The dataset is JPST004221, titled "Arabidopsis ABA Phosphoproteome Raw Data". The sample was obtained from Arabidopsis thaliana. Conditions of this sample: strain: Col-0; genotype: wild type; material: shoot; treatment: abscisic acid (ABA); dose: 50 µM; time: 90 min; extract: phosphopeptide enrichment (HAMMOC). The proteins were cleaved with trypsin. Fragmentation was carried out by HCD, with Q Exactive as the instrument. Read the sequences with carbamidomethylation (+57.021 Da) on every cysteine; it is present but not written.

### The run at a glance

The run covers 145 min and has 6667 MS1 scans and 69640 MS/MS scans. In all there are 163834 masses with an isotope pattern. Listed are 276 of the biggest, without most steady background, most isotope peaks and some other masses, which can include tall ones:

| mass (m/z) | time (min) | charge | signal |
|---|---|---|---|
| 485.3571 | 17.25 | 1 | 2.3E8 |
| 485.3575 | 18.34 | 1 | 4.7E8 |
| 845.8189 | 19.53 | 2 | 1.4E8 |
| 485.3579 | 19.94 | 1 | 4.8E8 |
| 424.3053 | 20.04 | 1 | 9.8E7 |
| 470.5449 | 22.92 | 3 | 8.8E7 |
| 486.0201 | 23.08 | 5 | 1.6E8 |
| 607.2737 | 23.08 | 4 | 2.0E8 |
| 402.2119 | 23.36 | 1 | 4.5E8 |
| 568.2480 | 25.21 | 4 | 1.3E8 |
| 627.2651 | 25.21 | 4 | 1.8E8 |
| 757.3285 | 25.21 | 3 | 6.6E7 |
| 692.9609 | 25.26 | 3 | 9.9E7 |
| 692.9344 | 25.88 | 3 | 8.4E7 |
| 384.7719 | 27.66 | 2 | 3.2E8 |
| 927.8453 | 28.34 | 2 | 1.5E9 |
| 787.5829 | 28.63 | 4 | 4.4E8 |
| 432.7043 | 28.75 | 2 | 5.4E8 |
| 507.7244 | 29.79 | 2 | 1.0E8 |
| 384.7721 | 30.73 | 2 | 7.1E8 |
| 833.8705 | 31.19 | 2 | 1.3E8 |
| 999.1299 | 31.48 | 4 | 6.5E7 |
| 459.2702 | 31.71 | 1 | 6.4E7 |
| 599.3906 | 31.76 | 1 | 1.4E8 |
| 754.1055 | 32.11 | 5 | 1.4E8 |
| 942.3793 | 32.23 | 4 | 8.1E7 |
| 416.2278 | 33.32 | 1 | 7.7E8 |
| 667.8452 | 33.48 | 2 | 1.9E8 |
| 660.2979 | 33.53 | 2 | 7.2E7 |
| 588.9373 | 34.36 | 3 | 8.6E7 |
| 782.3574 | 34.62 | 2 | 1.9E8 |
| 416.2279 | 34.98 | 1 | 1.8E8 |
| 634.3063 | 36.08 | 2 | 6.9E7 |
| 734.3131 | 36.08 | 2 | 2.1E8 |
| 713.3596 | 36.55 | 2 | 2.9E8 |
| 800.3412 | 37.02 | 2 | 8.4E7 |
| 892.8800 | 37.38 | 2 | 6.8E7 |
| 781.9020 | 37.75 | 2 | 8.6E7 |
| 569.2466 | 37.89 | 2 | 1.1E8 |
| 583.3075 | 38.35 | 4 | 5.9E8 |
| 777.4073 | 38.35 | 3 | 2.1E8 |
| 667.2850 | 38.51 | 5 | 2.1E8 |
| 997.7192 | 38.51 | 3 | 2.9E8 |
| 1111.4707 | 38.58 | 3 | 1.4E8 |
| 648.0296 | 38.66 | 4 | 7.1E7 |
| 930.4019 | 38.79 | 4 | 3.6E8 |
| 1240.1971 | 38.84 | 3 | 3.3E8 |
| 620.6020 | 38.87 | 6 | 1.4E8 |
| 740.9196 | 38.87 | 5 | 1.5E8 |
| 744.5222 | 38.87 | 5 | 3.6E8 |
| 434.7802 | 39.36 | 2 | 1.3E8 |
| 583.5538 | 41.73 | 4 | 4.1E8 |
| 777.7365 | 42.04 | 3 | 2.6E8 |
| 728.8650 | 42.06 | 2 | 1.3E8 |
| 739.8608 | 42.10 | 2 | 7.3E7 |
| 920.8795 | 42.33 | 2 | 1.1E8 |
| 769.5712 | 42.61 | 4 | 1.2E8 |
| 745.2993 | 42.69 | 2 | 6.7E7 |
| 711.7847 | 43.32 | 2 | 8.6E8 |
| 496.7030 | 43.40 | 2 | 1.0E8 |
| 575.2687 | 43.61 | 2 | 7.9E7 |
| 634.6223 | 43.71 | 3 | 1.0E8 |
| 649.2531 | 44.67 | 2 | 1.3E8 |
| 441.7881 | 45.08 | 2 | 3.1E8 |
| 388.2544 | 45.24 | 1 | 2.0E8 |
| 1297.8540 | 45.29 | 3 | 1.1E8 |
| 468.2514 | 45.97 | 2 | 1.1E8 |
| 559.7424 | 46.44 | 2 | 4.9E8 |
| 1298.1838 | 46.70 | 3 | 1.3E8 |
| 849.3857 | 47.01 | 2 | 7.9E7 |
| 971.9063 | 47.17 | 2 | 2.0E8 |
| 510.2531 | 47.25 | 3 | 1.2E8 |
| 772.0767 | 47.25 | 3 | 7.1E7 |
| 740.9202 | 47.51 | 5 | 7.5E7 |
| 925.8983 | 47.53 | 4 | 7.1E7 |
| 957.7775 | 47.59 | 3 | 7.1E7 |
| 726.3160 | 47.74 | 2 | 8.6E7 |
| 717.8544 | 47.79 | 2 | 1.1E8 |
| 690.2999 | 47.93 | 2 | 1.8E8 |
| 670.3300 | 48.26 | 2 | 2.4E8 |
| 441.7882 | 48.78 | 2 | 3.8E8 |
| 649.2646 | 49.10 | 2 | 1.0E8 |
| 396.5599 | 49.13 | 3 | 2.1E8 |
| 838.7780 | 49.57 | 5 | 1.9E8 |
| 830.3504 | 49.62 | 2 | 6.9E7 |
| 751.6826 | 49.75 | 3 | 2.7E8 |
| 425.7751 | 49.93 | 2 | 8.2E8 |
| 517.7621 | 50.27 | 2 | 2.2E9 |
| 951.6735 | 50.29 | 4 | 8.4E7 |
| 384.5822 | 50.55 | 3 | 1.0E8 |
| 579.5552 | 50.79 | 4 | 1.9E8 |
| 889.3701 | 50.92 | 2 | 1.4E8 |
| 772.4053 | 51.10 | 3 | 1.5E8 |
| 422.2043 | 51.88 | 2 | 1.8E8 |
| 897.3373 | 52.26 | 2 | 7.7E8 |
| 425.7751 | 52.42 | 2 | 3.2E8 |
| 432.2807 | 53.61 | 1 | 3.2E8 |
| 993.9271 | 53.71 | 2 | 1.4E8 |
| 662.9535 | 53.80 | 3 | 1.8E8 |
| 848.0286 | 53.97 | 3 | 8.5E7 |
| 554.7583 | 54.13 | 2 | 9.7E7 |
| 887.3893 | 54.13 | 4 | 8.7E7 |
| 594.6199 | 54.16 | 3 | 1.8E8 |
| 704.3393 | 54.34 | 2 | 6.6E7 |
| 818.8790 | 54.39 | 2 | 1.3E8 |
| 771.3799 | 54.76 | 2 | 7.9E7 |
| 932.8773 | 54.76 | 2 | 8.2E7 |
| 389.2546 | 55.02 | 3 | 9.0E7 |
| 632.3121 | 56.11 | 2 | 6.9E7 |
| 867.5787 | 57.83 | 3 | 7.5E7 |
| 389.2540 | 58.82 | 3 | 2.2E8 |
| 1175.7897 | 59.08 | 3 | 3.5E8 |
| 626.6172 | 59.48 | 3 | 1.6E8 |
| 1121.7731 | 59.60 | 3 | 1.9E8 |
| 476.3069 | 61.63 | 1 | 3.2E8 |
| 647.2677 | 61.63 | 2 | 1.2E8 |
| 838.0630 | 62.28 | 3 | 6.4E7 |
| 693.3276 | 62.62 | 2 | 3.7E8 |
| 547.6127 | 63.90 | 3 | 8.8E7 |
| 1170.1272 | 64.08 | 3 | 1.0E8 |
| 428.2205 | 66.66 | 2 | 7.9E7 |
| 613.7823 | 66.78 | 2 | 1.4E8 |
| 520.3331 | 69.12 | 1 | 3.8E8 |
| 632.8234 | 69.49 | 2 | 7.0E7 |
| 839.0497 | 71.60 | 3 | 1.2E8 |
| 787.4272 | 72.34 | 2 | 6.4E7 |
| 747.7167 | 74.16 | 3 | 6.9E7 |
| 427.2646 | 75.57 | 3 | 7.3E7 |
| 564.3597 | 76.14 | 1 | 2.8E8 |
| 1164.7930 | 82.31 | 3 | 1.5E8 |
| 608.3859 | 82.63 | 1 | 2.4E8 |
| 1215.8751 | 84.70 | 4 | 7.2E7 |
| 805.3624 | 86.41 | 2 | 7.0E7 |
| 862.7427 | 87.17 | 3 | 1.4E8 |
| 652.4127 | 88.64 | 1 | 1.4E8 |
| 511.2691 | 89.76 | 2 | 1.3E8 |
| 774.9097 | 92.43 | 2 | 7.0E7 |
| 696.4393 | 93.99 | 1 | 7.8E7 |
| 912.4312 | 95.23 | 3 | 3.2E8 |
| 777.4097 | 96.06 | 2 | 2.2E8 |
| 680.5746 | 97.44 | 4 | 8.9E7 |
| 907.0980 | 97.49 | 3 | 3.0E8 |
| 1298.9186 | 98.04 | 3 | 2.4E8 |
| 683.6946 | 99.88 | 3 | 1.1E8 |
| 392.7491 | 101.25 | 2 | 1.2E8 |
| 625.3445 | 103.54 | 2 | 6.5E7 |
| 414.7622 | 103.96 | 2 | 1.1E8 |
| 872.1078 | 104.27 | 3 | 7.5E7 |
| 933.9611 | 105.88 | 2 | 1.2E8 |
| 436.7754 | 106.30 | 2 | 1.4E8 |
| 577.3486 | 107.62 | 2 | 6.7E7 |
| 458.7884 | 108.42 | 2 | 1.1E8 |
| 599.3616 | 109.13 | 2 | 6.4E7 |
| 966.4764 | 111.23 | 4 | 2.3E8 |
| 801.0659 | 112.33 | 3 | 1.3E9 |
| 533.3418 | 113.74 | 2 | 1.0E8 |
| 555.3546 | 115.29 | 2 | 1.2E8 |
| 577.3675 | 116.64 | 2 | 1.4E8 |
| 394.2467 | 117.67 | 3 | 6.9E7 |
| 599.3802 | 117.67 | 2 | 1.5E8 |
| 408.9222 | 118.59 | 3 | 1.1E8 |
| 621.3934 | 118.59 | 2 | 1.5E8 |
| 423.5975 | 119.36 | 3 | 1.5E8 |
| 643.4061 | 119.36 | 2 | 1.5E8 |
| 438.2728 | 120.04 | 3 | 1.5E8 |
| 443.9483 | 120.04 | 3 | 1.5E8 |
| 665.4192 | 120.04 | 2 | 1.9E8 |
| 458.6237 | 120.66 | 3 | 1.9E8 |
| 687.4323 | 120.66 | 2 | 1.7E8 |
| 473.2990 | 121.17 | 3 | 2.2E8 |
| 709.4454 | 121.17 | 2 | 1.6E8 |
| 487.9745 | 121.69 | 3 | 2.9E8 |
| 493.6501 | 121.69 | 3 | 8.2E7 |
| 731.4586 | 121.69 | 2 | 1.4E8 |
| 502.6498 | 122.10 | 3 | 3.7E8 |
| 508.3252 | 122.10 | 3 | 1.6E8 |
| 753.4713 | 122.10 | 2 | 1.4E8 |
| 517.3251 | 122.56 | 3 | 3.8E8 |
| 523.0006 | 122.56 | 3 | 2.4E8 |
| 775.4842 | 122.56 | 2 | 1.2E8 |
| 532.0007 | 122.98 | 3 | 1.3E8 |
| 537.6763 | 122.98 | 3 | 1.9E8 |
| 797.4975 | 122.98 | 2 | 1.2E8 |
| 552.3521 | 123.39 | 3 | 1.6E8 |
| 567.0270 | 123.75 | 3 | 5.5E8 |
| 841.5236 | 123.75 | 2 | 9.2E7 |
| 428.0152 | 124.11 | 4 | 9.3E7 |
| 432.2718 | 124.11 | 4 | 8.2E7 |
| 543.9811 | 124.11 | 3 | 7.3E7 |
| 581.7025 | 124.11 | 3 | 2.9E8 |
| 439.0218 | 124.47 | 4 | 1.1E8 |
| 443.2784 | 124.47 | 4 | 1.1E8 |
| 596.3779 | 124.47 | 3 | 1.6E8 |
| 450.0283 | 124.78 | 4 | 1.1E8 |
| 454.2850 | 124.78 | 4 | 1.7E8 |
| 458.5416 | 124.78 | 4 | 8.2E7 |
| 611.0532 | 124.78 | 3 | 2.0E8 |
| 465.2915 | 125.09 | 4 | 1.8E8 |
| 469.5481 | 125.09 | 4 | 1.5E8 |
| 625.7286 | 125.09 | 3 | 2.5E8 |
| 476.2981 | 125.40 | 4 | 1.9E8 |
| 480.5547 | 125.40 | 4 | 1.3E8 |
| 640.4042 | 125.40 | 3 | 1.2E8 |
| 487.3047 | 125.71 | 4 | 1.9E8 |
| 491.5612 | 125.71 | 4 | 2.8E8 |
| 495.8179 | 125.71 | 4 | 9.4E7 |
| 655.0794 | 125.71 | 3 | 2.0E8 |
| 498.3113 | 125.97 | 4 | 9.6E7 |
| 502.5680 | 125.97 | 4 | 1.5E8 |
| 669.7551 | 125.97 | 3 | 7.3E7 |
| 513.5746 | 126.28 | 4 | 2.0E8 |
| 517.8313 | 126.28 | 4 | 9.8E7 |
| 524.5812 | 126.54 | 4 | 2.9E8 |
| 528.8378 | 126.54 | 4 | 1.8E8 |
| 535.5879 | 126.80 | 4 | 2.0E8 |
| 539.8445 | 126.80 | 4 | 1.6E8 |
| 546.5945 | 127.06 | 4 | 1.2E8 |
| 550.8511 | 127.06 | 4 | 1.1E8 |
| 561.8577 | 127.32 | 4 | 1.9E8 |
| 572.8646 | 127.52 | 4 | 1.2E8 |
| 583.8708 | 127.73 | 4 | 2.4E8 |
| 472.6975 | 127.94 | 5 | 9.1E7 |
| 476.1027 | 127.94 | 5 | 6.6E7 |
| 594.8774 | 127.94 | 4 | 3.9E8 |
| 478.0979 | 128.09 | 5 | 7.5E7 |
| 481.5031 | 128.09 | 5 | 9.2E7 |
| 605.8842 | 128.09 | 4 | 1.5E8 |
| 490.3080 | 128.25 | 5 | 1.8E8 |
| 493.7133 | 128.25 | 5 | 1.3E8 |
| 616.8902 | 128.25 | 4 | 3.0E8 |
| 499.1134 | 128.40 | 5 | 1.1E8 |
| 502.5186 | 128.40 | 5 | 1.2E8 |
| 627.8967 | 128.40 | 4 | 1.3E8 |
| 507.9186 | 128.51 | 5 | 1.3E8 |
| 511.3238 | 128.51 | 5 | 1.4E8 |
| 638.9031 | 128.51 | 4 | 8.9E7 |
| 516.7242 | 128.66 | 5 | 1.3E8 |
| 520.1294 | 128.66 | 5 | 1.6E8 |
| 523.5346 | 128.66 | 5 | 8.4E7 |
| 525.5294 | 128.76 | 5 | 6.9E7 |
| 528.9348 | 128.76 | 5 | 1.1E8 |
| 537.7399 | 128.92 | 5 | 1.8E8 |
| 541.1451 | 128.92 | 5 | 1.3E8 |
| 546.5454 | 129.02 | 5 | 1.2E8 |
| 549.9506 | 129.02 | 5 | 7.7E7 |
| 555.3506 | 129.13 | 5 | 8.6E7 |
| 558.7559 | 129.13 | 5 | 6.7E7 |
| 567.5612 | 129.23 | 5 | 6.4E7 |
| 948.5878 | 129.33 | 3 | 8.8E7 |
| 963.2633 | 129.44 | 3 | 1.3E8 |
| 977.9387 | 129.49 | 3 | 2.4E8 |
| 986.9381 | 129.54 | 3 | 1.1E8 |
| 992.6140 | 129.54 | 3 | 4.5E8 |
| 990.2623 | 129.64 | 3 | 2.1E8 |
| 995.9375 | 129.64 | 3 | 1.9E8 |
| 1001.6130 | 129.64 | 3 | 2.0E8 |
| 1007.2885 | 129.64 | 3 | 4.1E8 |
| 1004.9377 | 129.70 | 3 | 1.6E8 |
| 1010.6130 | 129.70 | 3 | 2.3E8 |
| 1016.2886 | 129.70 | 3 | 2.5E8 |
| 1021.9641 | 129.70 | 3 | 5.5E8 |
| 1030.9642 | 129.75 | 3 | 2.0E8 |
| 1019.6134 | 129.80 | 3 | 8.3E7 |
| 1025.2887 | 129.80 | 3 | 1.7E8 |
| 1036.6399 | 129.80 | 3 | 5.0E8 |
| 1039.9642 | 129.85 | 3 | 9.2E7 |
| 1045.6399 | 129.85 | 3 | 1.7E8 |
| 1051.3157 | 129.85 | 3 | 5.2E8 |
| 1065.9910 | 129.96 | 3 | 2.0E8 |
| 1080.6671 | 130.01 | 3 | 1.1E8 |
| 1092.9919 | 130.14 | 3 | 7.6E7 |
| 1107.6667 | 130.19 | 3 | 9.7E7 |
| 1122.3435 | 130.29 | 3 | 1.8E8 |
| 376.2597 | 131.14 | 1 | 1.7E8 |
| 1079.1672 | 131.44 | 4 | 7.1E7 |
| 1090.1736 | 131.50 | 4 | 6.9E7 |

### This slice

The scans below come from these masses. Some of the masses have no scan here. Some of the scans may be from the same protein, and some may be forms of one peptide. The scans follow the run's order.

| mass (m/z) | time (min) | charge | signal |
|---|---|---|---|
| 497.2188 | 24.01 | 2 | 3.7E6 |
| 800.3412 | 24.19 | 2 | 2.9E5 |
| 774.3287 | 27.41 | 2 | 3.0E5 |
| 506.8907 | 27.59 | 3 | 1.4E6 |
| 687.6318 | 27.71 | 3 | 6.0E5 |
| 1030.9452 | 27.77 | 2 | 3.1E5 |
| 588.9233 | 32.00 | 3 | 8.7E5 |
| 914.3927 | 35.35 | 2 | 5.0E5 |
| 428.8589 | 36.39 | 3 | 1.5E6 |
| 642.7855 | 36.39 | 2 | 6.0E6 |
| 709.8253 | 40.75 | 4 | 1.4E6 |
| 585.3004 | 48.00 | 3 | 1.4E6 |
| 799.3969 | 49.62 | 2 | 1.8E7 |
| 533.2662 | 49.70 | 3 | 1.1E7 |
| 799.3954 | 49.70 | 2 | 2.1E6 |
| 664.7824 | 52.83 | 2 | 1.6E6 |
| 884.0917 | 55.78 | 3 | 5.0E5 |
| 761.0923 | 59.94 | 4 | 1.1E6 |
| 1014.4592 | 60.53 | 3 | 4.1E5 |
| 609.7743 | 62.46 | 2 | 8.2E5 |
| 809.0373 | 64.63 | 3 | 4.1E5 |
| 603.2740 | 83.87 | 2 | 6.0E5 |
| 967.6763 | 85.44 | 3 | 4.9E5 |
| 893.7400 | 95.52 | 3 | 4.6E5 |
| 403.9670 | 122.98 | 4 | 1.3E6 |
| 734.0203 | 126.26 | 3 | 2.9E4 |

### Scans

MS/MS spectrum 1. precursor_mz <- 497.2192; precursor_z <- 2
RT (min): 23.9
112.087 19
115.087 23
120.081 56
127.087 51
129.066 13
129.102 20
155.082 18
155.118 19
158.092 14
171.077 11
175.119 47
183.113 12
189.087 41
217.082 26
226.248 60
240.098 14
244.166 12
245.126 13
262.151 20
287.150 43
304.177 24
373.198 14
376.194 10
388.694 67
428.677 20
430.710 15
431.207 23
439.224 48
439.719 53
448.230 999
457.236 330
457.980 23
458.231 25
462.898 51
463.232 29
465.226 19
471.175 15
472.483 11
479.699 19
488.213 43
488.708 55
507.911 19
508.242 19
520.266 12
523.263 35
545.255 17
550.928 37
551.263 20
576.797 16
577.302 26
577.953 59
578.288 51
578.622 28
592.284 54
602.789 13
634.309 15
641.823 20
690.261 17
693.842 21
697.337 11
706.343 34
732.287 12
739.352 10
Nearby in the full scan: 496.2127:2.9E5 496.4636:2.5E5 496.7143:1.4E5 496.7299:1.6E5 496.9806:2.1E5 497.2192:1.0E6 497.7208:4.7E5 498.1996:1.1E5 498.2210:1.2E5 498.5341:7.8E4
Possible sequences:
  FRS[Phospho]FNSR (99%)
Annotation:
175.119 y1
262.151 y2
376.194 y3
523.263 y4
690.261 y5
304.177 b2
471.175 b3
732.287 b5
158.092 y1-NH3
245.126 y2-NH3
592.284 y5-H3PO4
287.150 b2-NH3
373.198 b3-H3PO4
520.266 b4-H3PO4
634.309 b5-H3PO4
448.230 p-H3PO4(2+)
488.213 p-H2O(2+)
488.708 p-NH3(2+)
112.087 immonium R-NH3
120.081 immonium F

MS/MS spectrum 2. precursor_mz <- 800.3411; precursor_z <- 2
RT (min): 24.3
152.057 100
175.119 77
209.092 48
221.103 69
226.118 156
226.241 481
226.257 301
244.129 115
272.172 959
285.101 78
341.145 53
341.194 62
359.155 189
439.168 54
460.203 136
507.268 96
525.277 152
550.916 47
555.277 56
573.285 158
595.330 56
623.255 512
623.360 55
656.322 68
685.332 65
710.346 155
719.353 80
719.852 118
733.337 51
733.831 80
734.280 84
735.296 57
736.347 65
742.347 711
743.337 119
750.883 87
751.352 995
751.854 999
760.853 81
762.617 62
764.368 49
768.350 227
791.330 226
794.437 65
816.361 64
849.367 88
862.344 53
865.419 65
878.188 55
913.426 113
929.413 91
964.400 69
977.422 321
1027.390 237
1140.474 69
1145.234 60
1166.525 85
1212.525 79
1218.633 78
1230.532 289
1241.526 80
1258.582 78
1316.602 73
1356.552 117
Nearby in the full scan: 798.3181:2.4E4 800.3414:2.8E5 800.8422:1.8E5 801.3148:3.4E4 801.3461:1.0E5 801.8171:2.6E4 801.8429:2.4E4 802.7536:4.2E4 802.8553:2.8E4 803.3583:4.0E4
Possible sequences:
  DKDTIM[Oxidation]EQPSS[Phospho]PR (99%)
Annotation:
175.119 y1
272.172 y2
439.168 y3
623.255 y5
1027.390 y8
1140.474 y9
1241.526 y10
1356.552 y11
244.129 b2
359.155 b3
460.203 b4
573.285 b5
849.367 b7
977.422 b8
341.194 y3-H3PO4
525.277 y5-H3PO4
734.280 y6-NH3
862.344 y7-H2O
929.413 y8-H3PO4
1258.582 y11-H3PO4
226.118 b2-H2O
341.145 b3-H2O
555.277 b5-H2O
656.322 b6-CH4SO
913.426 b8-CH4SO
1230.532 b11-H3PO4
751.352 p-H3PO4(2+)
791.330 p-H2O(2+)
751.854 p-H3PO4(2+) 13C

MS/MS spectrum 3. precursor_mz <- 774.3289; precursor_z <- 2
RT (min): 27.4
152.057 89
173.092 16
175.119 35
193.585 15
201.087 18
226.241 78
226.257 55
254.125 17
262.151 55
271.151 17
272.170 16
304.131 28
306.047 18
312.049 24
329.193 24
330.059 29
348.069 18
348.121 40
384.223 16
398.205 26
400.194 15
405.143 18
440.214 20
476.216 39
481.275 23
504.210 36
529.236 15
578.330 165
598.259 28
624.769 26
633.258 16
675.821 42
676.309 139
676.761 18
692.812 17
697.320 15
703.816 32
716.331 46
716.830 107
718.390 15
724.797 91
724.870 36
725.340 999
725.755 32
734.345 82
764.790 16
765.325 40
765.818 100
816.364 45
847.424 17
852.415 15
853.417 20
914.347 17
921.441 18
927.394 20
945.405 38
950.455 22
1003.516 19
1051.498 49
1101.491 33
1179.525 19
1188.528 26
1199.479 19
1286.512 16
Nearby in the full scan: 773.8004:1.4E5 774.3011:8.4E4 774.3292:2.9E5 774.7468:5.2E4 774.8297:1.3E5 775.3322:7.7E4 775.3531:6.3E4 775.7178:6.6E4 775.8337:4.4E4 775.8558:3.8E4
Possible sequences:
  NREES[Phospho]VAQYESR (99%)
Annotation:
175.119 y1
262.151 y2
852.415 y7
271.151 b2
400.194 b3
529.236 b4
1286.512 b10
921.441 y8-H3PO4
1179.525 y10-H3PO4
254.125 b2-NH3
598.259 b5-H3PO4
697.320 b6-H3PO4
1188.528 b10-H3PO4
725.340 p-H3PO4(2+)
765.325 p-H2O(2+)
765.818 p-NH3(2+)

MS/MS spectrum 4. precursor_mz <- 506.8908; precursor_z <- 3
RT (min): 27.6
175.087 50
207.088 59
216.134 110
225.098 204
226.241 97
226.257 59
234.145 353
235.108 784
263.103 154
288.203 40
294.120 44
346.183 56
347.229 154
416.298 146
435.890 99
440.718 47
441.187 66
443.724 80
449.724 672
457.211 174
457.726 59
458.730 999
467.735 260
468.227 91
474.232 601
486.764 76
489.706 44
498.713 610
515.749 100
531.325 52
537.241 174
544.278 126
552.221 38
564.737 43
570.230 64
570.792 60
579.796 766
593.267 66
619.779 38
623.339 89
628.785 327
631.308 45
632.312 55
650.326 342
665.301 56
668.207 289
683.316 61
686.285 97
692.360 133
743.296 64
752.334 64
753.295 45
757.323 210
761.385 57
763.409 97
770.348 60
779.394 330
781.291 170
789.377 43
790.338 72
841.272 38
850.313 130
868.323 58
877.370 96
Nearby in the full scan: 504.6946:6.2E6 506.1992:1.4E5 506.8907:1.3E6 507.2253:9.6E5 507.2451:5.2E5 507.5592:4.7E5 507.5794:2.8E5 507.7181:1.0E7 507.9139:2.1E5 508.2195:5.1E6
Possible sequences:
  DFADRS[Phospho]SEDLRK (55%)
  DFADRSS[Phospho]EDLRK (35%)
Annotation for the leading candidate:
416.298 y3
531.325 y4
593.267 y9(2+)
628.785 y10(2+)
263.103 b2
486.764 y8-H3PO4(2+)
544.278 y9-H3PO4(2+)
579.796 y10-H3PO4(2+)
619.779 y10-H2O(2+)
235.108 a2
474.232 p-H3PO4(3+)

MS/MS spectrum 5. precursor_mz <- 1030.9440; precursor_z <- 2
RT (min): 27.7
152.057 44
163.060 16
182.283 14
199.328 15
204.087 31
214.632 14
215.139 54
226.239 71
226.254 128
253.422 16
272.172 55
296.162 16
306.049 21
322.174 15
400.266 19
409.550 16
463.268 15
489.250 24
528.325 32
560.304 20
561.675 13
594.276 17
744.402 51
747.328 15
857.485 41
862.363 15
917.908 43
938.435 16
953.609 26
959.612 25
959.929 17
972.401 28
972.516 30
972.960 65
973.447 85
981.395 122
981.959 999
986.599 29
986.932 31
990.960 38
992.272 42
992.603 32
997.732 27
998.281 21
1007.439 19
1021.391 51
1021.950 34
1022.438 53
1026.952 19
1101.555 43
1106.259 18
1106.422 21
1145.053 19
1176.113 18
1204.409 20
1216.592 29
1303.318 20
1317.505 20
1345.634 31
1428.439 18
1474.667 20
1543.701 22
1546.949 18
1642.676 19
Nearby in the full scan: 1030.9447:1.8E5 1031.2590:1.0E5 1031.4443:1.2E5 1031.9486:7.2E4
Possible sequences:
  KYQS[Phospho]EEDEDISEQKPR (99%)
Annotation:
272.172 y2
400.266 y3
528.325 y4
744.402 y6
857.485 y7
972.516 y8
1101.555 y9
1216.592 y10
1345.634 y11
1474.667 y12
1204.409 b9
1317.505 b10
1543.701 y13-H3PO4
917.908 y15-H3PO4(2+)
489.250 b4-H3PO4
747.328 b6-H3PO4
862.363 b7-H3PO4
1106.422 b9-H3PO4
981.959 p-H3PO4(2+)
1021.950 p-H2O(2+)
1022.438 p-NH3(2+)

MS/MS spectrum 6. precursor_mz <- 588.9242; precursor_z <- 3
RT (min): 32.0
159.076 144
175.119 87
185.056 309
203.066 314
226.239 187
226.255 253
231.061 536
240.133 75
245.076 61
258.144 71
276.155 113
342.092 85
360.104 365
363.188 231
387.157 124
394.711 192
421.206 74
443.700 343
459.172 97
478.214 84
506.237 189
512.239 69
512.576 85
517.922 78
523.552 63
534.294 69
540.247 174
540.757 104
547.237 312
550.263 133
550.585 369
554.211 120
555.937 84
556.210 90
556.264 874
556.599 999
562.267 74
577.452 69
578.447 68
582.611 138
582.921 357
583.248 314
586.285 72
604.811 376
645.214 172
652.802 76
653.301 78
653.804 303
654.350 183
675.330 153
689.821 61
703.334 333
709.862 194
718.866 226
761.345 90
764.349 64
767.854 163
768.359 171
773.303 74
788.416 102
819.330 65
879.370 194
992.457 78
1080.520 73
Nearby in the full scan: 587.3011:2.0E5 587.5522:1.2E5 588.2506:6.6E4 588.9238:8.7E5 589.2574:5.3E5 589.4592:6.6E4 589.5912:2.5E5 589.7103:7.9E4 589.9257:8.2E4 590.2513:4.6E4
Possible sequences:
  DDEVKYELKS[Phospho]DSEK (99%)
Annotation:
276.155 y2
363.188 y3
478.214 y4
645.214 y5
773.303 y6
387.157 y6(2+)
443.700 y7(2+)
653.804 y10(2+)
703.334 y11(2+)
767.854 y12(2+)
512.239 y12(3+)
550.585 y13(3+)
231.061 b2
360.104 b3
459.172 b4
879.370 b7
992.457 b8
258.144 y2-H2O
547.237 y5-H3PO4
675.330 y6-H3PO4
788.416 y7-H3PO4
394.711 y7-H3PO4(2+)
1080.520 y9-H3PO4
604.811 y10-H3PO4(2+)
654.350 y11-H3PO4(2+)
718.866 y12-H3PO4(2+)
342.092 b3-H2O
652.802 b11-H3PO4(2+)
203.066 a2
556.264 p-H3PO4(3+)
582.921 p-H2O(3+)
583.248 p-NH3(3+)
245.076 internal-DE
421.206 internal-KYE
534.294 internal-KYEL
512.576 y12(3+) 13C
556.599 p-H3PO4(3+) 13C
653.301 b11-H3PO4(2+) 13C
768.359 y12(2+) 13C

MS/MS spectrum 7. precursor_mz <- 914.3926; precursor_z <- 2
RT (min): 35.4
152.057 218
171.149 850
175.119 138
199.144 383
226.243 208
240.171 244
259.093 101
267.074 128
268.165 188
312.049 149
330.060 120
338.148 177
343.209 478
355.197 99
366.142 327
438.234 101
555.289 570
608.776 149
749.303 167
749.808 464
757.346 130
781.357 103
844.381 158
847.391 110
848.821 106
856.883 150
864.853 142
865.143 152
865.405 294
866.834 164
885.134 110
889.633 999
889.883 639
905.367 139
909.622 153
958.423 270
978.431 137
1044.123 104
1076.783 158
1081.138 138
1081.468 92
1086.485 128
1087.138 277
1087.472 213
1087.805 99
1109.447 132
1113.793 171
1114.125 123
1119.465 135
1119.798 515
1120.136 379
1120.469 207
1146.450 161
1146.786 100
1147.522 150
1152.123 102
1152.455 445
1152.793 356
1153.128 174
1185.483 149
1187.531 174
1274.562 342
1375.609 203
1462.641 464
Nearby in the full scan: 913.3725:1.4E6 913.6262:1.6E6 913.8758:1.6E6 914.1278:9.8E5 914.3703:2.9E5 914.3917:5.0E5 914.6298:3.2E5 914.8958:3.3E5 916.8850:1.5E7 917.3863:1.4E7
Possible sequences:
  S[Phospho]VVSTSTQNSSDPDPAR (99%)
Annotation:
175.119 y1
343.209 y3
555.289 y5
757.346 y7
844.381 y8
958.423 y9
1086.485 y10
1187.531 y11
1274.562 y12
1375.609 y13
1462.641 y14
781.357 y15(2+)
267.074 b2
366.142 b3
268.165 b3-H3PO4
355.197 b4-H3PO4
338.148 a3
865.405 p-H3PO4(2+)

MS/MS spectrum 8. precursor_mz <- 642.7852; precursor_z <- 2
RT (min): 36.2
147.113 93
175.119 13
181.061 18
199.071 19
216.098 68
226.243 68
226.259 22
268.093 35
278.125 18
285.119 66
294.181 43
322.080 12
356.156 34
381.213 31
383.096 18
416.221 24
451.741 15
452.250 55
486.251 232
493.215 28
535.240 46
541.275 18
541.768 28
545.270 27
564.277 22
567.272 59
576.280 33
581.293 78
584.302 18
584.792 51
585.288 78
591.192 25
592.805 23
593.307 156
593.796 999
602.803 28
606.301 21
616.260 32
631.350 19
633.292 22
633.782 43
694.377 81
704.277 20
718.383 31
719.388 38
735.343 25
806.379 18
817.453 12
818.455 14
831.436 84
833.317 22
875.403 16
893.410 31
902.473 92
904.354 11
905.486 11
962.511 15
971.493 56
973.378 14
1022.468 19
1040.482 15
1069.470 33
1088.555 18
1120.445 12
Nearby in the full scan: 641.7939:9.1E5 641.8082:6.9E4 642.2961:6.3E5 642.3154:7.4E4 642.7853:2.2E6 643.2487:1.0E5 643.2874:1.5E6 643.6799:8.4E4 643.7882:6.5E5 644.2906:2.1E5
Possible sequences:
  SQS[Phospho]AHIEASFK (99%)
Annotation:
147.113 y1
294.181 y2
381.213 y3
452.250 y4
581.293 y5
694.377 y6
831.436 y7
416.221 y7(2+)
902.473 y8
451.741 y8(2+)
1069.470 y9
535.240 y9(2+)
216.098 b2
383.096 b3
591.192 b5
704.277 b6
833.317 b7
904.354 b8
971.493 y9-H3PO4
486.251 y9-H3PO4(2+)
199.071 b2-NH3
285.119 b3-H3PO4
356.156 b4-H3PO4
493.215 b5-H3PO4
606.301 b6-H3PO4
735.343 b7-H3PO4
806.379 b8-H3PO4
893.410 b9-H3PO4
973.378 b9-H2O
1040.482 b10-H3PO4
1120.445 b10-H2O
593.796 p-H3PO4(2+)
633.782 p-H2O(2+)

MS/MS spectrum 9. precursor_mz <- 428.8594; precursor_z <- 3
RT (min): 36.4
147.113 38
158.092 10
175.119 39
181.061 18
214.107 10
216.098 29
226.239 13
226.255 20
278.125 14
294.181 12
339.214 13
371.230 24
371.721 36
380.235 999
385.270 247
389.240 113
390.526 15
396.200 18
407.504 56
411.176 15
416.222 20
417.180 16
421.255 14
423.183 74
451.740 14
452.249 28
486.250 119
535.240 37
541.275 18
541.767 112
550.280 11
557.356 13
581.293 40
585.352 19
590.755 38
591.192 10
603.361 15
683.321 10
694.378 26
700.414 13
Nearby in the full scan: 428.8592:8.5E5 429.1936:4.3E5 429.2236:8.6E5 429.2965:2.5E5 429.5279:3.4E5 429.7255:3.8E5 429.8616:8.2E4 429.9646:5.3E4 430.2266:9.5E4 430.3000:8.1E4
The same neutral mass as scan 8, at another charge and at about the same time. Recurring here: scan 8's y1, y2, y4, y5, y6, y7(2+), y8(2+) and y9(2+).
Possible sequences:
  SQS[Phospho]AHIEASFK (99%)
Annotation:
147.113 y1
294.181 y2
452.249 y4
581.293 y5
694.378 y6
416.222 y7(2+)
451.740 y8(2+)
535.240 y9(2+)
216.098 b2
591.192 b5
486.250 y9-H3PO4(2+)
550.280 y10-H3PO4(2+)
590.755 y10-NH3(2+)
396.200 p-H3PO4(3+)
423.183 p-NH3(3+)

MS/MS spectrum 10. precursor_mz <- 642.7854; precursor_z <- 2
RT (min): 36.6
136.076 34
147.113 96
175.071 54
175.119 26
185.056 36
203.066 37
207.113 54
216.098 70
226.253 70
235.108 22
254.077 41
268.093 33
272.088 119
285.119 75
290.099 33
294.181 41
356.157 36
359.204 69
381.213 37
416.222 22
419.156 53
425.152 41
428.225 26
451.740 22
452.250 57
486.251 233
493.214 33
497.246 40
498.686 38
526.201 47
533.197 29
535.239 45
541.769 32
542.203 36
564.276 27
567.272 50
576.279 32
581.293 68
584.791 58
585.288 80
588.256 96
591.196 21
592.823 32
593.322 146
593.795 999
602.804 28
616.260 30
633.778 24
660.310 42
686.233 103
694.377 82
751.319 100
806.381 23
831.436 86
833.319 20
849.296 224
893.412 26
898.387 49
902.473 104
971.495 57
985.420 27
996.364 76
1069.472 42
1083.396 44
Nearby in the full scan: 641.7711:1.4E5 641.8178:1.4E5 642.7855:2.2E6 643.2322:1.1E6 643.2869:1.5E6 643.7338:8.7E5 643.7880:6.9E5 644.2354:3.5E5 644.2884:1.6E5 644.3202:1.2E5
The same neutral mass as scan 9, at another charge and at about the same time. Shared peaks include scan 9's y1, y2, y4, y5, y6, y7(2+), y8(2+) and y9(2+).
Possible sequences:
  SQS[Phospho]AHIEASFK (99%)
Annotation:
147.113 y1
294.181 y2
381.213 y3
452.250 y4
581.293 y5
694.377 y6
831.436 y7
416.222 y7(2+)
902.473 y8
451.740 y8(2+)
1069.472 y9
535.239 y9(2+)
216.098 b2
591.196 b5
833.319 b7
971.495 y9-H3PO4
486.251 y9-H3PO4(2+)
285.119 b3-H3PO4
356.157 b4-H3PO4
493.214 b5-H3PO4
806.381 b8-H3PO4
893.412 b9-H3PO4
593.795 p-H3PO4(2+)
633.778 p-H2O(2+)
207.113 internal-SF-CO
235.108 internal-SF

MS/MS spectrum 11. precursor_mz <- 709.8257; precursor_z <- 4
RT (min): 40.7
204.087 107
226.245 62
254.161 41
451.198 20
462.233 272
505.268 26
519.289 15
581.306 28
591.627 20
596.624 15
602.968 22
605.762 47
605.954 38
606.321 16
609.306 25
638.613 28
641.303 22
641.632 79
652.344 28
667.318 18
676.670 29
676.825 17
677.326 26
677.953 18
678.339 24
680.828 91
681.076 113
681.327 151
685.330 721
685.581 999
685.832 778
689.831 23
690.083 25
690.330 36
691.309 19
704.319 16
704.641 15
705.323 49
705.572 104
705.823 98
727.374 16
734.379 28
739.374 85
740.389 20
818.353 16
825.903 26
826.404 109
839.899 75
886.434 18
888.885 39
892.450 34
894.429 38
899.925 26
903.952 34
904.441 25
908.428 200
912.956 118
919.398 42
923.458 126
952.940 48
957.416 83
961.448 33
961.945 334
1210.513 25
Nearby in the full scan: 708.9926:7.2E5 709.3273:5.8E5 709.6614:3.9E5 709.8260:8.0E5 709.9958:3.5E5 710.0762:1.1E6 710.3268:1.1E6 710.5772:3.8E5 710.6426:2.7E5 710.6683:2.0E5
Possible sequences:
  RPNAS[Phospho]ENQSSGDRPSLHPSSASAFTR (40%)
  RPNASENQS[Phospho]SGDRPSLHPSSASAFTR (25%)
  RPNASENQSS[Phospho]GDRPSLHPSSASAFTR (20%)
Annotation for the leading candidate:
581.306 y5
652.344 y6
739.374 y7
826.404 y8
923.458 y9
462.233 y9(2+)
505.268 y14(3+)
591.627 y17(3+)
254.161 b2
888.885 b16(2+)
957.416 b17(2+)
638.613 b17(3+)
691.309 b13-H3PO4(2+)
839.899 b16-H3PO4(2+)
908.428 b17-H3PO4(2+)
685.330 p-H3PO4(4+)
705.323 p-H2O(4+)
705.572 p-NH3(4+)
685.581 p-H3PO4(4+) 13C
685.832 p-H3PO4(4+) 13C2
705.823 p-NH3(4+) 13C

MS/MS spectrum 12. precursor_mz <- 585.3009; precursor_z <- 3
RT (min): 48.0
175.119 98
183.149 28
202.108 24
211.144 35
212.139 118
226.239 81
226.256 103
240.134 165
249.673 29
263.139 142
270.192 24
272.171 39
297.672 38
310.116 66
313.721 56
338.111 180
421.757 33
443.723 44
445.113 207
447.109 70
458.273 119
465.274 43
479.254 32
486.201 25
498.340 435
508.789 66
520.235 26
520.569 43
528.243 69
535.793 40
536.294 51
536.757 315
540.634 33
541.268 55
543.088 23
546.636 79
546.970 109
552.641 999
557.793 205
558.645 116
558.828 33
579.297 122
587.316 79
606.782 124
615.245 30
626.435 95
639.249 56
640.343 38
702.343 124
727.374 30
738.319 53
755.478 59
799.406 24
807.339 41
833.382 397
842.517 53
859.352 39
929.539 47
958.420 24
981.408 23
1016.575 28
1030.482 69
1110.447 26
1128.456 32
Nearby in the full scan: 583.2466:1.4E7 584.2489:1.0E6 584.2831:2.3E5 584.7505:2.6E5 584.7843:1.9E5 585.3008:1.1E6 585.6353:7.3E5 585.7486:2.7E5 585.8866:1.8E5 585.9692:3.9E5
Possible sequences:
  RLS[Phospho]SDVSSSEKPILR (50%)
  RLSS[Phospho]DVSSSEKPILR (50%)
Annotation for the leading candidate:
175.119 y1
498.340 y4
249.673 y4(2+)
626.435 y5
313.721 y5(2+)
755.478 y6
842.517 y7
421.757 y7(2+)
929.539 y8
465.274 y8(2+)
1016.575 y9
508.789 y9(2+)
270.192 b2
639.249 b5
738.319 b6
1128.456 b10
541.268 b5-H3PO4
640.343 b6-H3PO4
727.374 b7-H3PO4
807.339 b7-H2O
981.408 b9-H2O
1030.482 b10-H3PO4
1110.447 b10-H2O
552.641 p-H3PO4(3+)
579.297 p-H2O(3+)
183.149 internal-PI-CO
211.144 internal-PI

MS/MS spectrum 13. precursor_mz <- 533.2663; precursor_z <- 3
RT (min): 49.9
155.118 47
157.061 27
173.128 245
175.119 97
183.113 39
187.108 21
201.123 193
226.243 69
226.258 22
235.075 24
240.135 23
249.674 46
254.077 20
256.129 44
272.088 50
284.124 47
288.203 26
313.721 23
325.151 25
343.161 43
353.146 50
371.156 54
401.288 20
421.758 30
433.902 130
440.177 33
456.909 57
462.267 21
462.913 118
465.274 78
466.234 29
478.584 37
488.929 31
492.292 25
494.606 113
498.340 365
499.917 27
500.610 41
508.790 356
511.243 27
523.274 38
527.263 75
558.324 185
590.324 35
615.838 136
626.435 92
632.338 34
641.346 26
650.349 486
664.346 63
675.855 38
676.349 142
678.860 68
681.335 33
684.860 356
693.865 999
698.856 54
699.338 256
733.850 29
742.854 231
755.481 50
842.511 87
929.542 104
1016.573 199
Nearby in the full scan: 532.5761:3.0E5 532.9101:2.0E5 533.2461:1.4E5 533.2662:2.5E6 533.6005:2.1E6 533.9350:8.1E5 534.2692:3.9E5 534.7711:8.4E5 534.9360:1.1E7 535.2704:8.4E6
Possible sequences:
  LSS[Phospho]DVSSSEKPILR (99%)
Annotation:
175.119 y1
288.203 y2
401.288 y3
498.340 y4
249.674 y4(2+)
626.435 y5
313.721 y5(2+)
755.481 y6
842.511 y7
421.758 y7(2+)
929.542 y8
465.274 y8(2+)
1016.573 y9
508.790 y9(2+)
558.324 y10(2+)
615.838 y11(2+)
699.338 y12(2+)
742.854 y13(2+)
201.123 b2
650.349 y12-H3PO4(2+)
693.865 y13-H3PO4(2+)
733.850 y13-H2O(2+)
183.113 b2-H2O
173.128 a2
500.610 p-H3PO4(3+)
527.263 p-H2O(3+)
187.108 internal-VS

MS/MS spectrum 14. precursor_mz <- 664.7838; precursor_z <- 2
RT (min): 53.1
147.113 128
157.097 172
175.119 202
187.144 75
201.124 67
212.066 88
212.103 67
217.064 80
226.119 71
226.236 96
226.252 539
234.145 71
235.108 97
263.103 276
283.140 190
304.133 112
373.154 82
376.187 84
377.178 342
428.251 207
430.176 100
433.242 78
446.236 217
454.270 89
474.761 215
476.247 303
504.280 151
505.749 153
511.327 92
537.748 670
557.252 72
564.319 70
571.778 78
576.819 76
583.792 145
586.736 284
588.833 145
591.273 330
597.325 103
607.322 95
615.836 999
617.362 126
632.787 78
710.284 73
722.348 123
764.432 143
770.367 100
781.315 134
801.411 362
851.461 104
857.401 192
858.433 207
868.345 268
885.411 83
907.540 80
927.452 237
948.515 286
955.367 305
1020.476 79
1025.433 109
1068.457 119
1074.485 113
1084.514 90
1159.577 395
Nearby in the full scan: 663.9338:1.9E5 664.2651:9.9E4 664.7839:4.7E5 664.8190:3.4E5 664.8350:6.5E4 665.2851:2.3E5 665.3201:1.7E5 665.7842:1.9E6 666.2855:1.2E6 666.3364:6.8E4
Possible sequences:
  GVM[Oxidation]S[Phospho]GPLDVSDR (99%)
Annotation:
175.119 y1
377.178 y3
476.247 y4
591.273 y5
801.411 y7
858.433 y8
1025.433 y9
586.736 y10(2+)
157.097 b2
304.133 b3
927.452 y9-H3PO4
1074.485 y10-H3PO4
537.748 y10-H3PO4(2+)
373.154 b4-H3PO4
430.176 b5-H3PO4
632.787 p-CH4SO(2+)

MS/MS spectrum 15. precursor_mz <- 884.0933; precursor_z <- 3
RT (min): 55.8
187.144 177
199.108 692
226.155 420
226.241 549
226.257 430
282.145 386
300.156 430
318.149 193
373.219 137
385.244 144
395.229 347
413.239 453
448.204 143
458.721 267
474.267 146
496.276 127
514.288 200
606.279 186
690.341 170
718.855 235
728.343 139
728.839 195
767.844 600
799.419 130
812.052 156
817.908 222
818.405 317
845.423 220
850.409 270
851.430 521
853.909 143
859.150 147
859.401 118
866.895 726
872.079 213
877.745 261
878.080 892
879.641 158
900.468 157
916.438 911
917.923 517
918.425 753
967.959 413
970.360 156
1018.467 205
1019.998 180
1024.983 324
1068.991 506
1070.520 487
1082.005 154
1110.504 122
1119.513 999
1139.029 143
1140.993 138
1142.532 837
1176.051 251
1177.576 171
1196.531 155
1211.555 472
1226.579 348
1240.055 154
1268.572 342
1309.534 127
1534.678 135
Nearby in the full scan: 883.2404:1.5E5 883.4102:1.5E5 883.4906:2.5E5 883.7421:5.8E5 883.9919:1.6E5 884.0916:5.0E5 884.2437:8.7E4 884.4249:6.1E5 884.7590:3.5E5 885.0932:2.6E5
Possible sequences:
  TPTITTTTTPTPKS[Phospho]PEPESETPTR (99%)
Annotation:
373.219 y3
474.267 y4
690.341 y6
916.438 y8
458.721 y8(2+)
1142.532 y10
1309.534 y11
1534.678 y13
767.844 y13(2+)
866.895 y15(2+)
1018.467 y18(2+)
1068.991 y19(2+)
1119.513 y20(2+)
1176.051 y21(2+)
1226.579 y22(2+)
850.409 y23(3+)
199.108 b2
300.156 b3
413.239 b4
514.288 b5
1211.555 y11-H3PO4
606.279 y11-H3PO4(2+)
718.855 y13-H3PO4(2+)
817.908 y15-H3PO4(2+)
1019.998 y19-H3PO4(2+)
1070.520 y20-H3PO4(2+)
1110.504 y20-H2O(2+)
282.145 b3-H2O
395.229 b4-H2O
496.276 b5-H2O
799.419 b8-H2O
900.468 b9-H2O
859.401 b16-NH3(2+)
385.244 a4
851.430 p-H3PO4(3+)
878.080 p-H2O(3+)
226.155 internal-PK
818.405 y15-H3PO4(2+) 13C

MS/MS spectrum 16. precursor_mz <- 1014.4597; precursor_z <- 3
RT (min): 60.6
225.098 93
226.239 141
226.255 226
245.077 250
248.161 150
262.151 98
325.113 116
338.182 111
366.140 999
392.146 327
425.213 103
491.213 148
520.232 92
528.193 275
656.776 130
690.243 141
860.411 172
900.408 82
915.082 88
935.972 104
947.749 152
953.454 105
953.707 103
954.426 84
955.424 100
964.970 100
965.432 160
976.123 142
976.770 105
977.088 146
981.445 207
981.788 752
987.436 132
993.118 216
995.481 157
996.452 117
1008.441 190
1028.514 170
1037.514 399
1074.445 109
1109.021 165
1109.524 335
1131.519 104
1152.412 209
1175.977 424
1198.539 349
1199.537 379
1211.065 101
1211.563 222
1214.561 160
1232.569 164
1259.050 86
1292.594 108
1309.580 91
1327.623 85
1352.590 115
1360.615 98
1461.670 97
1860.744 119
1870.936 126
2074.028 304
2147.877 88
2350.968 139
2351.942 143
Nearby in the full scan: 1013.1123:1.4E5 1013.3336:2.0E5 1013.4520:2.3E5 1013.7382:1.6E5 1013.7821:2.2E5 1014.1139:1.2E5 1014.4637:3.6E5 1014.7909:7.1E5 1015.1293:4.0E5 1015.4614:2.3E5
Possible sequences:
  ISHSTGSETLDQNM[Oxidation]VLGEVS[Phospho]PKDEESR (90%)
Annotation:
262.151 y2
520.232 y4
860.411 y7
656.776 y11(2+)
1352.590 y24(2+)
947.749 y25(3+)
338.182 b3
425.213 b4
900.408 b9
1028.514 y9-H3PO4
1214.561 y11-H3PO4
995.481 b10-H2O
981.788 p-H3PO4(3+)
993.118 p-CH4SO(3+)
1008.441 p-H2O(3+)

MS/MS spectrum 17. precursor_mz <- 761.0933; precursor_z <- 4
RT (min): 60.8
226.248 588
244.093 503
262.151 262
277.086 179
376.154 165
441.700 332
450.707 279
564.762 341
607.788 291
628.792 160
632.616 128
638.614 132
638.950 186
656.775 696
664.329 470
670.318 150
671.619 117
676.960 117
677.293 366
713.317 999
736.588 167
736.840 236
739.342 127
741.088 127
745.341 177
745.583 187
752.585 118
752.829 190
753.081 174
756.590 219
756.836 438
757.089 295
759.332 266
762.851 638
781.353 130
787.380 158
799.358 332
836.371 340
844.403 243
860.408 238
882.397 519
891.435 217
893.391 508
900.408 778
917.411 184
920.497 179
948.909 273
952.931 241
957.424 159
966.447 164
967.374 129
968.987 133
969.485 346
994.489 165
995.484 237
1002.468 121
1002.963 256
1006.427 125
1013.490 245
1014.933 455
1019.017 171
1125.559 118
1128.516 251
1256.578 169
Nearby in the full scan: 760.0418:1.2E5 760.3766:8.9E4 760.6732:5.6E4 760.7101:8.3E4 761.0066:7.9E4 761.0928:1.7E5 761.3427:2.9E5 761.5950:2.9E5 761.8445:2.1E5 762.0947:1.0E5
Same neutral mass as scan 16, in a different charge state and at about the same time. Recurring here: that scan's b9, y2, y7 and y11(2+).
Possible sequences:
  ISHSTGSETLDQNM[Oxidation]VLGEVS[Phospho]PKDEESR (90%)
Annotation:
262.151 y2
860.408 y7
656.775 y11(2+)
713.317 y12(2+)
762.851 y13(2+)
836.371 y14(2+)
893.391 y15(2+)
957.424 y16(2+)
638.614 y16(3+)
1014.933 y17(2+)
676.960 y17(3+)
670.318 b7
799.358 b8
900.408 b9
450.707 b9(2+)
1013.490 b10
1128.516 b11
564.762 b11(2+)
1256.578 b12
628.792 b12(2+)
759.332 b14(2+)
745.341 y6-H2O
607.788 y11-H3PO4(2+)
664.329 y12-H3PO4(2+)
787.380 y14-H3PO4(2+)
844.403 y15-H3PO4(2+)
948.909 y16-NH3(2+)
1006.427 y17-NH3(2+)
781.353 b8-H2O
882.397 b9-H2O
441.700 b9-H2O(2+)
995.484 b10-H2O
677.293 b13-NH3(2+)
756.590 p-H2O(4+)
756.836 p-NH3(4+)
244.093 internal-DQ
638.950 y16(3+) 13C
757.089 p-NH3(4+) 13C

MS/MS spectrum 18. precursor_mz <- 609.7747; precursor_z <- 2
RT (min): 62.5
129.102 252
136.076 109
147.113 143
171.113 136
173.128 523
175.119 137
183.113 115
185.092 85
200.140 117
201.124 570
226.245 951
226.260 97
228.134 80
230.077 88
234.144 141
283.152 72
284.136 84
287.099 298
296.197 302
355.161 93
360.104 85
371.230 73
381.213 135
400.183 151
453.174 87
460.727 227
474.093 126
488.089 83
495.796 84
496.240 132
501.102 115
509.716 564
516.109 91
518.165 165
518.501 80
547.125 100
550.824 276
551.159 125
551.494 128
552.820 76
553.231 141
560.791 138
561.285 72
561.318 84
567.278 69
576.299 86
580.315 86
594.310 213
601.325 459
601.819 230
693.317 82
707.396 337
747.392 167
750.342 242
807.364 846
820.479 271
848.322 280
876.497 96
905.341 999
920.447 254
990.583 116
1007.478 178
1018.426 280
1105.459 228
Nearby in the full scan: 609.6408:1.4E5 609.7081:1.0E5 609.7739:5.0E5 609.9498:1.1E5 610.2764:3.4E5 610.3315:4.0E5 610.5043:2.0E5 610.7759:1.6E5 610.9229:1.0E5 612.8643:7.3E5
Possible sequences:
  LSLGGGS[Phospho]ADFSK (99%)
Annotation:
147.113 y1
234.144 y2
381.213 y3
496.240 y4
567.278 y5
848.322 y8
905.341 y9
453.174 y9(2+)
1018.426 y10
509.716 y10(2+)
1105.459 y11
553.231 y11(2+)
201.124 b2
371.230 b4
129.102 y1-H2O
693.317 y7-H3PO4
750.342 y8-H3PO4
807.364 y9-H3PO4
920.447 y10-H3PO4
460.727 y10-H3PO4(2+)
1007.478 y11-H3PO4
183.113 b2-H2O
296.197 b3-H2O
173.128 a2
560.791 p-H3PO4(2+)
171.113 internal-LG
228.134 internal-LGG

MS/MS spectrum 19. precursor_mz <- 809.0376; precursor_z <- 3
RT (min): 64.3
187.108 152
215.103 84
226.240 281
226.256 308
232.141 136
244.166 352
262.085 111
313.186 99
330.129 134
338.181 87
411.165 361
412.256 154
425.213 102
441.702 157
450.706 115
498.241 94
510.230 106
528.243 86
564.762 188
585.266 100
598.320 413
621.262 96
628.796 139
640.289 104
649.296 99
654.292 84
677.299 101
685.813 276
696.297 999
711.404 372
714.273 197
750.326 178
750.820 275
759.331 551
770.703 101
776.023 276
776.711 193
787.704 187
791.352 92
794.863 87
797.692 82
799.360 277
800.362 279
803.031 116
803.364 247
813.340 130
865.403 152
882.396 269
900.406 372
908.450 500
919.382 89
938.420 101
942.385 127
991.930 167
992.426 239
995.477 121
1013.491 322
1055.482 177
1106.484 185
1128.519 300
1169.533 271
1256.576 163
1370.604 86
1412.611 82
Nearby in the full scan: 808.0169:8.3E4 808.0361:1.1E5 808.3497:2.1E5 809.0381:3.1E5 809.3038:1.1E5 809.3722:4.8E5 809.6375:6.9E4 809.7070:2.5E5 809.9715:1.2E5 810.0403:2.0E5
Against scan 17, the neutral mass is about 616.25 Da lighter. Recurring here: that scan's b9, b9(2+), b10, b11, b11(2+), b12, b12(2+) and b14(2+). Shifted by that mass, divided by the ion's charge: that scan's y14(2+) to 528.243 (y9(2+) here), y15(2+) to 585.266 (y10(2+) here), y16(2+) to 649.296 (y11(2+) here).
Possible sequences:
  ISHSTGSETLDQNM[Oxidation]VLGEVS[Phospho]PK (99%)
Annotation:
244.166 y2
411.165 y3
510.230 y4
696.297 y6
908.450 y8
1055.482 y9
528.243 y9(2+)
1169.533 y10
585.266 y10(2+)
649.296 y11(2+)
1412.611 y12
338.181 b3
425.213 b4
799.360 b8
900.406 b9
450.706 b9(2+)
1013.491 b10
1128.519 b11
564.762 b11(2+)
1256.576 b12
628.796 b12(2+)
1370.604 b13
685.813 b13(2+)
759.331 b14(2+)
865.403 b16(2+)
313.186 y3-H3PO4
412.256 y4-H3PO4
621.262 y5-H2O
598.320 y6-H3PO4
711.404 y7-H3PO4
640.289 y11-H2O(2+)
991.930 y18-H2O(2+)
992.426 y18-NH3(2+)
882.396 b9-H2O
441.702 b9-H2O(2+)
995.477 b10-H2O
498.241 b10-H2O(2+)
677.299 b13-NH3(2+)
750.326 b14-H2O(2+)
750.820 b14-NH3(2+)
787.704 p-CH4SO(3+)
803.031 p-H2O(3+)
803.364 p-NH3(3+)
262.085 internal-NM[Oxidation]
800.362 b8 13C

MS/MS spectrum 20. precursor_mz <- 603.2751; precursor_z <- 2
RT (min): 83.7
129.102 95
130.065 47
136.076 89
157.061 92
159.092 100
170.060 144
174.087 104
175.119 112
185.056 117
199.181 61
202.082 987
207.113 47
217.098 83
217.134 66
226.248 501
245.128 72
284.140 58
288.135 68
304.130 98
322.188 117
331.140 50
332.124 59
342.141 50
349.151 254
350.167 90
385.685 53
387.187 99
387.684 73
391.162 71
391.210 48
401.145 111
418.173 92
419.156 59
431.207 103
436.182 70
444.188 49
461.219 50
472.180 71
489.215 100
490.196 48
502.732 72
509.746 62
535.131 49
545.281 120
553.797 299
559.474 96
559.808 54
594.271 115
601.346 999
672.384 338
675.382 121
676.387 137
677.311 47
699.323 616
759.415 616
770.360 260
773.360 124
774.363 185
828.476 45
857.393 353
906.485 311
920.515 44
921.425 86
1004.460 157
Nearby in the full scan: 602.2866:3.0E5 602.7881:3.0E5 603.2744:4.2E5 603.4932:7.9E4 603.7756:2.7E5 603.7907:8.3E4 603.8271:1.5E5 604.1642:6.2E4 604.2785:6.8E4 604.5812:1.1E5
Possible sequences:
  SNFSAPLS[Phospho]FR (99%)
Annotation:
175.119 y1
322.188 y2
699.323 y5
350.167 y5(2+)
770.360 y6
385.685 y6(2+)
857.393 y7
1004.460 y8
502.732 y8(2+)
202.082 b2
349.151 b3
436.182 b4
391.210 y3-H3PO4
601.346 y5-H3PO4
672.384 y6-H3PO4
759.415 y7-H3PO4
906.485 y8-H3PO4
185.056 b2-NH3
331.140 b3-H2O
332.124 b3-NH3
418.173 b4-H2O
419.156 b4-NH3
490.196 b5-NH3
174.087 a2
594.271 p-H2O(2+)

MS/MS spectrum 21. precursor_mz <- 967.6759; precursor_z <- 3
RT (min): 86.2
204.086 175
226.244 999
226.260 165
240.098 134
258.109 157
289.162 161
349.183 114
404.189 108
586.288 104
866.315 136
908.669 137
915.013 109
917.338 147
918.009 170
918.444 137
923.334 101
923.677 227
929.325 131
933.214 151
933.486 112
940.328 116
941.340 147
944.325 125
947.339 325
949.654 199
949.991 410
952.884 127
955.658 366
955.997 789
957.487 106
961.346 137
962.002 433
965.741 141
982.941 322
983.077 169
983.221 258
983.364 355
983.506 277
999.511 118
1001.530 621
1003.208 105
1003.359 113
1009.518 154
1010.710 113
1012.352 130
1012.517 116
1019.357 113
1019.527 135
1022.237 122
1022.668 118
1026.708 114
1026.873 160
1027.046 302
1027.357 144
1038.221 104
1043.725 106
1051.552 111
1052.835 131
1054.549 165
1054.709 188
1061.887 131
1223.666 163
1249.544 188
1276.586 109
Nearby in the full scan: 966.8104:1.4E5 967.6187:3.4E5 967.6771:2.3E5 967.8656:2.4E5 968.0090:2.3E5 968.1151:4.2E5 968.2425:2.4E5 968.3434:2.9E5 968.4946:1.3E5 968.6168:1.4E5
Possible sequences: unknown

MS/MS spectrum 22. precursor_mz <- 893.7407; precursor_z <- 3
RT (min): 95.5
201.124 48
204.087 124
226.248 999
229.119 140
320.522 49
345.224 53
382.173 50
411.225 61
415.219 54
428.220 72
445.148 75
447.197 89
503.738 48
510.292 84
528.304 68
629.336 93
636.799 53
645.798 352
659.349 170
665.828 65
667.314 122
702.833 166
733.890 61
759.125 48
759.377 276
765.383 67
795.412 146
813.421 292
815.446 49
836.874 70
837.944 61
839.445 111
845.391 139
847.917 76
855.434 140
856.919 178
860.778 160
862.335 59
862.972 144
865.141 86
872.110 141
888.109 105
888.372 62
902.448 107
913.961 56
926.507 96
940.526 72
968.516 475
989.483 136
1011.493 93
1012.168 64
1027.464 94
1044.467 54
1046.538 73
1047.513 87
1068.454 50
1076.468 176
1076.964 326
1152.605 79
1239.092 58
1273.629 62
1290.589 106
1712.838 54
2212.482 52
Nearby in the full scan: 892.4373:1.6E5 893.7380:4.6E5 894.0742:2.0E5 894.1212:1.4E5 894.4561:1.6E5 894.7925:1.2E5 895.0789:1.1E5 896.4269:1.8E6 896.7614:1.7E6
Possible sequences:
  VEVSLPS[Phospho]PTPSTNPGM[Oxidation]SGWGQEGIR (55%)
  VEVSLPSPT[Phospho]PSTNPGM[Oxidation]SGWGQEGIR (30%)
Annotation for the leading candidate:
345.224 y3
659.349 y6
902.448 y8
989.483 y9
1290.589 y12
645.798 y12(2+)
845.391 y16(2+)
1076.468 y20(2+)
229.119 b2
415.219 b4
528.304 b5
636.799 y12-H2O(2+)
836.874 y16-NH3(2+)
1027.464 y20-H3PO4(2+)
1044.467 y20-CH4SO(2+)
510.292 b5-H2O
201.124 a2
1076.964 y20(2+) 13C

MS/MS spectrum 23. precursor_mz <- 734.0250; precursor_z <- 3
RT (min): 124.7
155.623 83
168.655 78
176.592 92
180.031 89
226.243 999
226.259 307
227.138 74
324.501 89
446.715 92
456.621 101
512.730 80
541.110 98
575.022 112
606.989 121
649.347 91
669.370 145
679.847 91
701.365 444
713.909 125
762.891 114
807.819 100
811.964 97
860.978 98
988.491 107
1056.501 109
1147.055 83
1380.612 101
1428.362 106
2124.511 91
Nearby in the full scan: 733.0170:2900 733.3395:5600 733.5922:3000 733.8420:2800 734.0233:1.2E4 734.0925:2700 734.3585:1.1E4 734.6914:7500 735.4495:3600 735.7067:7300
Possible sequences: no reliable match

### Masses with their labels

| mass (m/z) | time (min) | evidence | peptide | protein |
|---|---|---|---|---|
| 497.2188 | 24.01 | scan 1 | FRS[Phospho]FNSR | COP1-interacting protein-like protein (F4IDB4) |
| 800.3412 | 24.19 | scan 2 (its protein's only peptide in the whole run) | DKDTIM[Oxidation]EQPSS[Phospho]PR | JMJ18 (rests on one peptide) |
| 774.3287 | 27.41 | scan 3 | NREES[Phospho]VAQYESR | APRR5 |
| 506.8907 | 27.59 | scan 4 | DFADRS[Phospho]SEDLRK (site uncertain) | COP1-interacting protein-like protein (F4IDB4) |
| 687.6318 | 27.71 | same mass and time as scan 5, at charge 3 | KYQS[Phospho]EEDEDISEQKPR | COP1-interacting protein-like protein (F4IDB4) |
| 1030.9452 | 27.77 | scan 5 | KYQS[Phospho]EEDEDISEQKPR | COP1-interacting protein-like protein (F4IDB4) |
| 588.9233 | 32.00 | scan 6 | DDEVKYELKS[Phospho]DSEK | COP1-interacting protein-like protein (F4IDB4) |
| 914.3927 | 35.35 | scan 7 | S[Phospho]VVSTSTQNSSDPDPAR | T2E22.5 |
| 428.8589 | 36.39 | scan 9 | SQS[Phospho]AHIEASFK | COP1-interacting protein-like protein (F4IDB4) |
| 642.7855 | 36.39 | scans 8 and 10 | SQS[Phospho]AHIEASFK | COP1-interacting protein-like protein (F4IDB4) |
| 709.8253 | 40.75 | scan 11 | RPNAS[Phospho]ENQSSGDRPSLHPSSASAFTR (site uncertain) | APRR5 |
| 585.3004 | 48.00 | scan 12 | RLS[Phospho]SDVSSSEKPILR (site uncertain) | COP1-interacting protein-like protein (F4IDB4) |
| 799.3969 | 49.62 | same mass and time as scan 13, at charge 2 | LSS[Phospho]DVSSSEKPILR | COP1-interacting protein-like protein (F4IDB4) |
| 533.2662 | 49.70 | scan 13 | LSS[Phospho]DVSSSEKPILR | COP1-interacting protein-like protein (F4IDB4) |
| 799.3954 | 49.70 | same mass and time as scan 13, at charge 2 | LSS[Phospho]DVSSSEKPILR | COP1-interacting protein-like protein (F4IDB4) |
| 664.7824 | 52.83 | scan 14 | GVM[Oxidation]S[Phospho]GPLDVSDR | POL |
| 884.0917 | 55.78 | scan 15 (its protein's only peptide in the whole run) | TPTITTTTTPTPKS[Phospho]PEPESETPTR | ZHD10 (rests on one peptide) |
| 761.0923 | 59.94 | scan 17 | ISHSTGSETLDQNM[Oxidation]VLGEVS[Phospho]PKDEESR | T2E22.5 |
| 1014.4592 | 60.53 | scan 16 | ISHSTGSETLDQNM[Oxidation]VLGEVS[Phospho]PKDEESR | T2E22.5 |
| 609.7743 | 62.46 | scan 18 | LSLGGGS[Phospho]ADFSK | COP1-interacting protein-like protein (F4IDB4) |
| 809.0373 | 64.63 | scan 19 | ISHSTGSETLDQNM[Oxidation]VLGEVS[Phospho]PK | T2E22.5 |
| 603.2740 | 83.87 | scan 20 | SNFSAPLS[Phospho]FR | POL |
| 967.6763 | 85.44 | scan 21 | unknown | - |
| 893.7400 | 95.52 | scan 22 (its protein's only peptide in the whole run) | VEVSLPS[Phospho]PTPSTNPGM[Oxidation]SGWGQEGIR (site uncertain) | LD (rests on one peptide) |
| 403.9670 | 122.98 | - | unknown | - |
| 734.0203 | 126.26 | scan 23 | unknown | - |

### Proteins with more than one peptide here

- Scans 1, 4, 5, 6, 8, 9, 10, 12, 13 and 18: 8 peptides of COP1-interacting protein-like protein (At1g72410, F4IDB4). These scans cover residues 306-320, 368-381, 475-485, 618-629, 727-733, 738-753 and 1090-1101 of its 1163 residues.
- Scans 3 and 11: 2 peptides of Two-component response regulator-like APRR5 (APRR5, Q6LA42). These scans cover residues 280-291 and 300-325 of its 558 residues.
- Scans 7, 16, 17 and 19: 3 peptides of Uncharacterized protein T2E22.5 (T2E22.5, Q9C7B4). These scans cover residues 247-263 and 302-328 of its 674 residues.
- Scans 14 and 20: 2 peptides of Protein phosphatase 2C 32 (POL, Q8RWN7). These scans cover residues 186-207 of its 856 residues.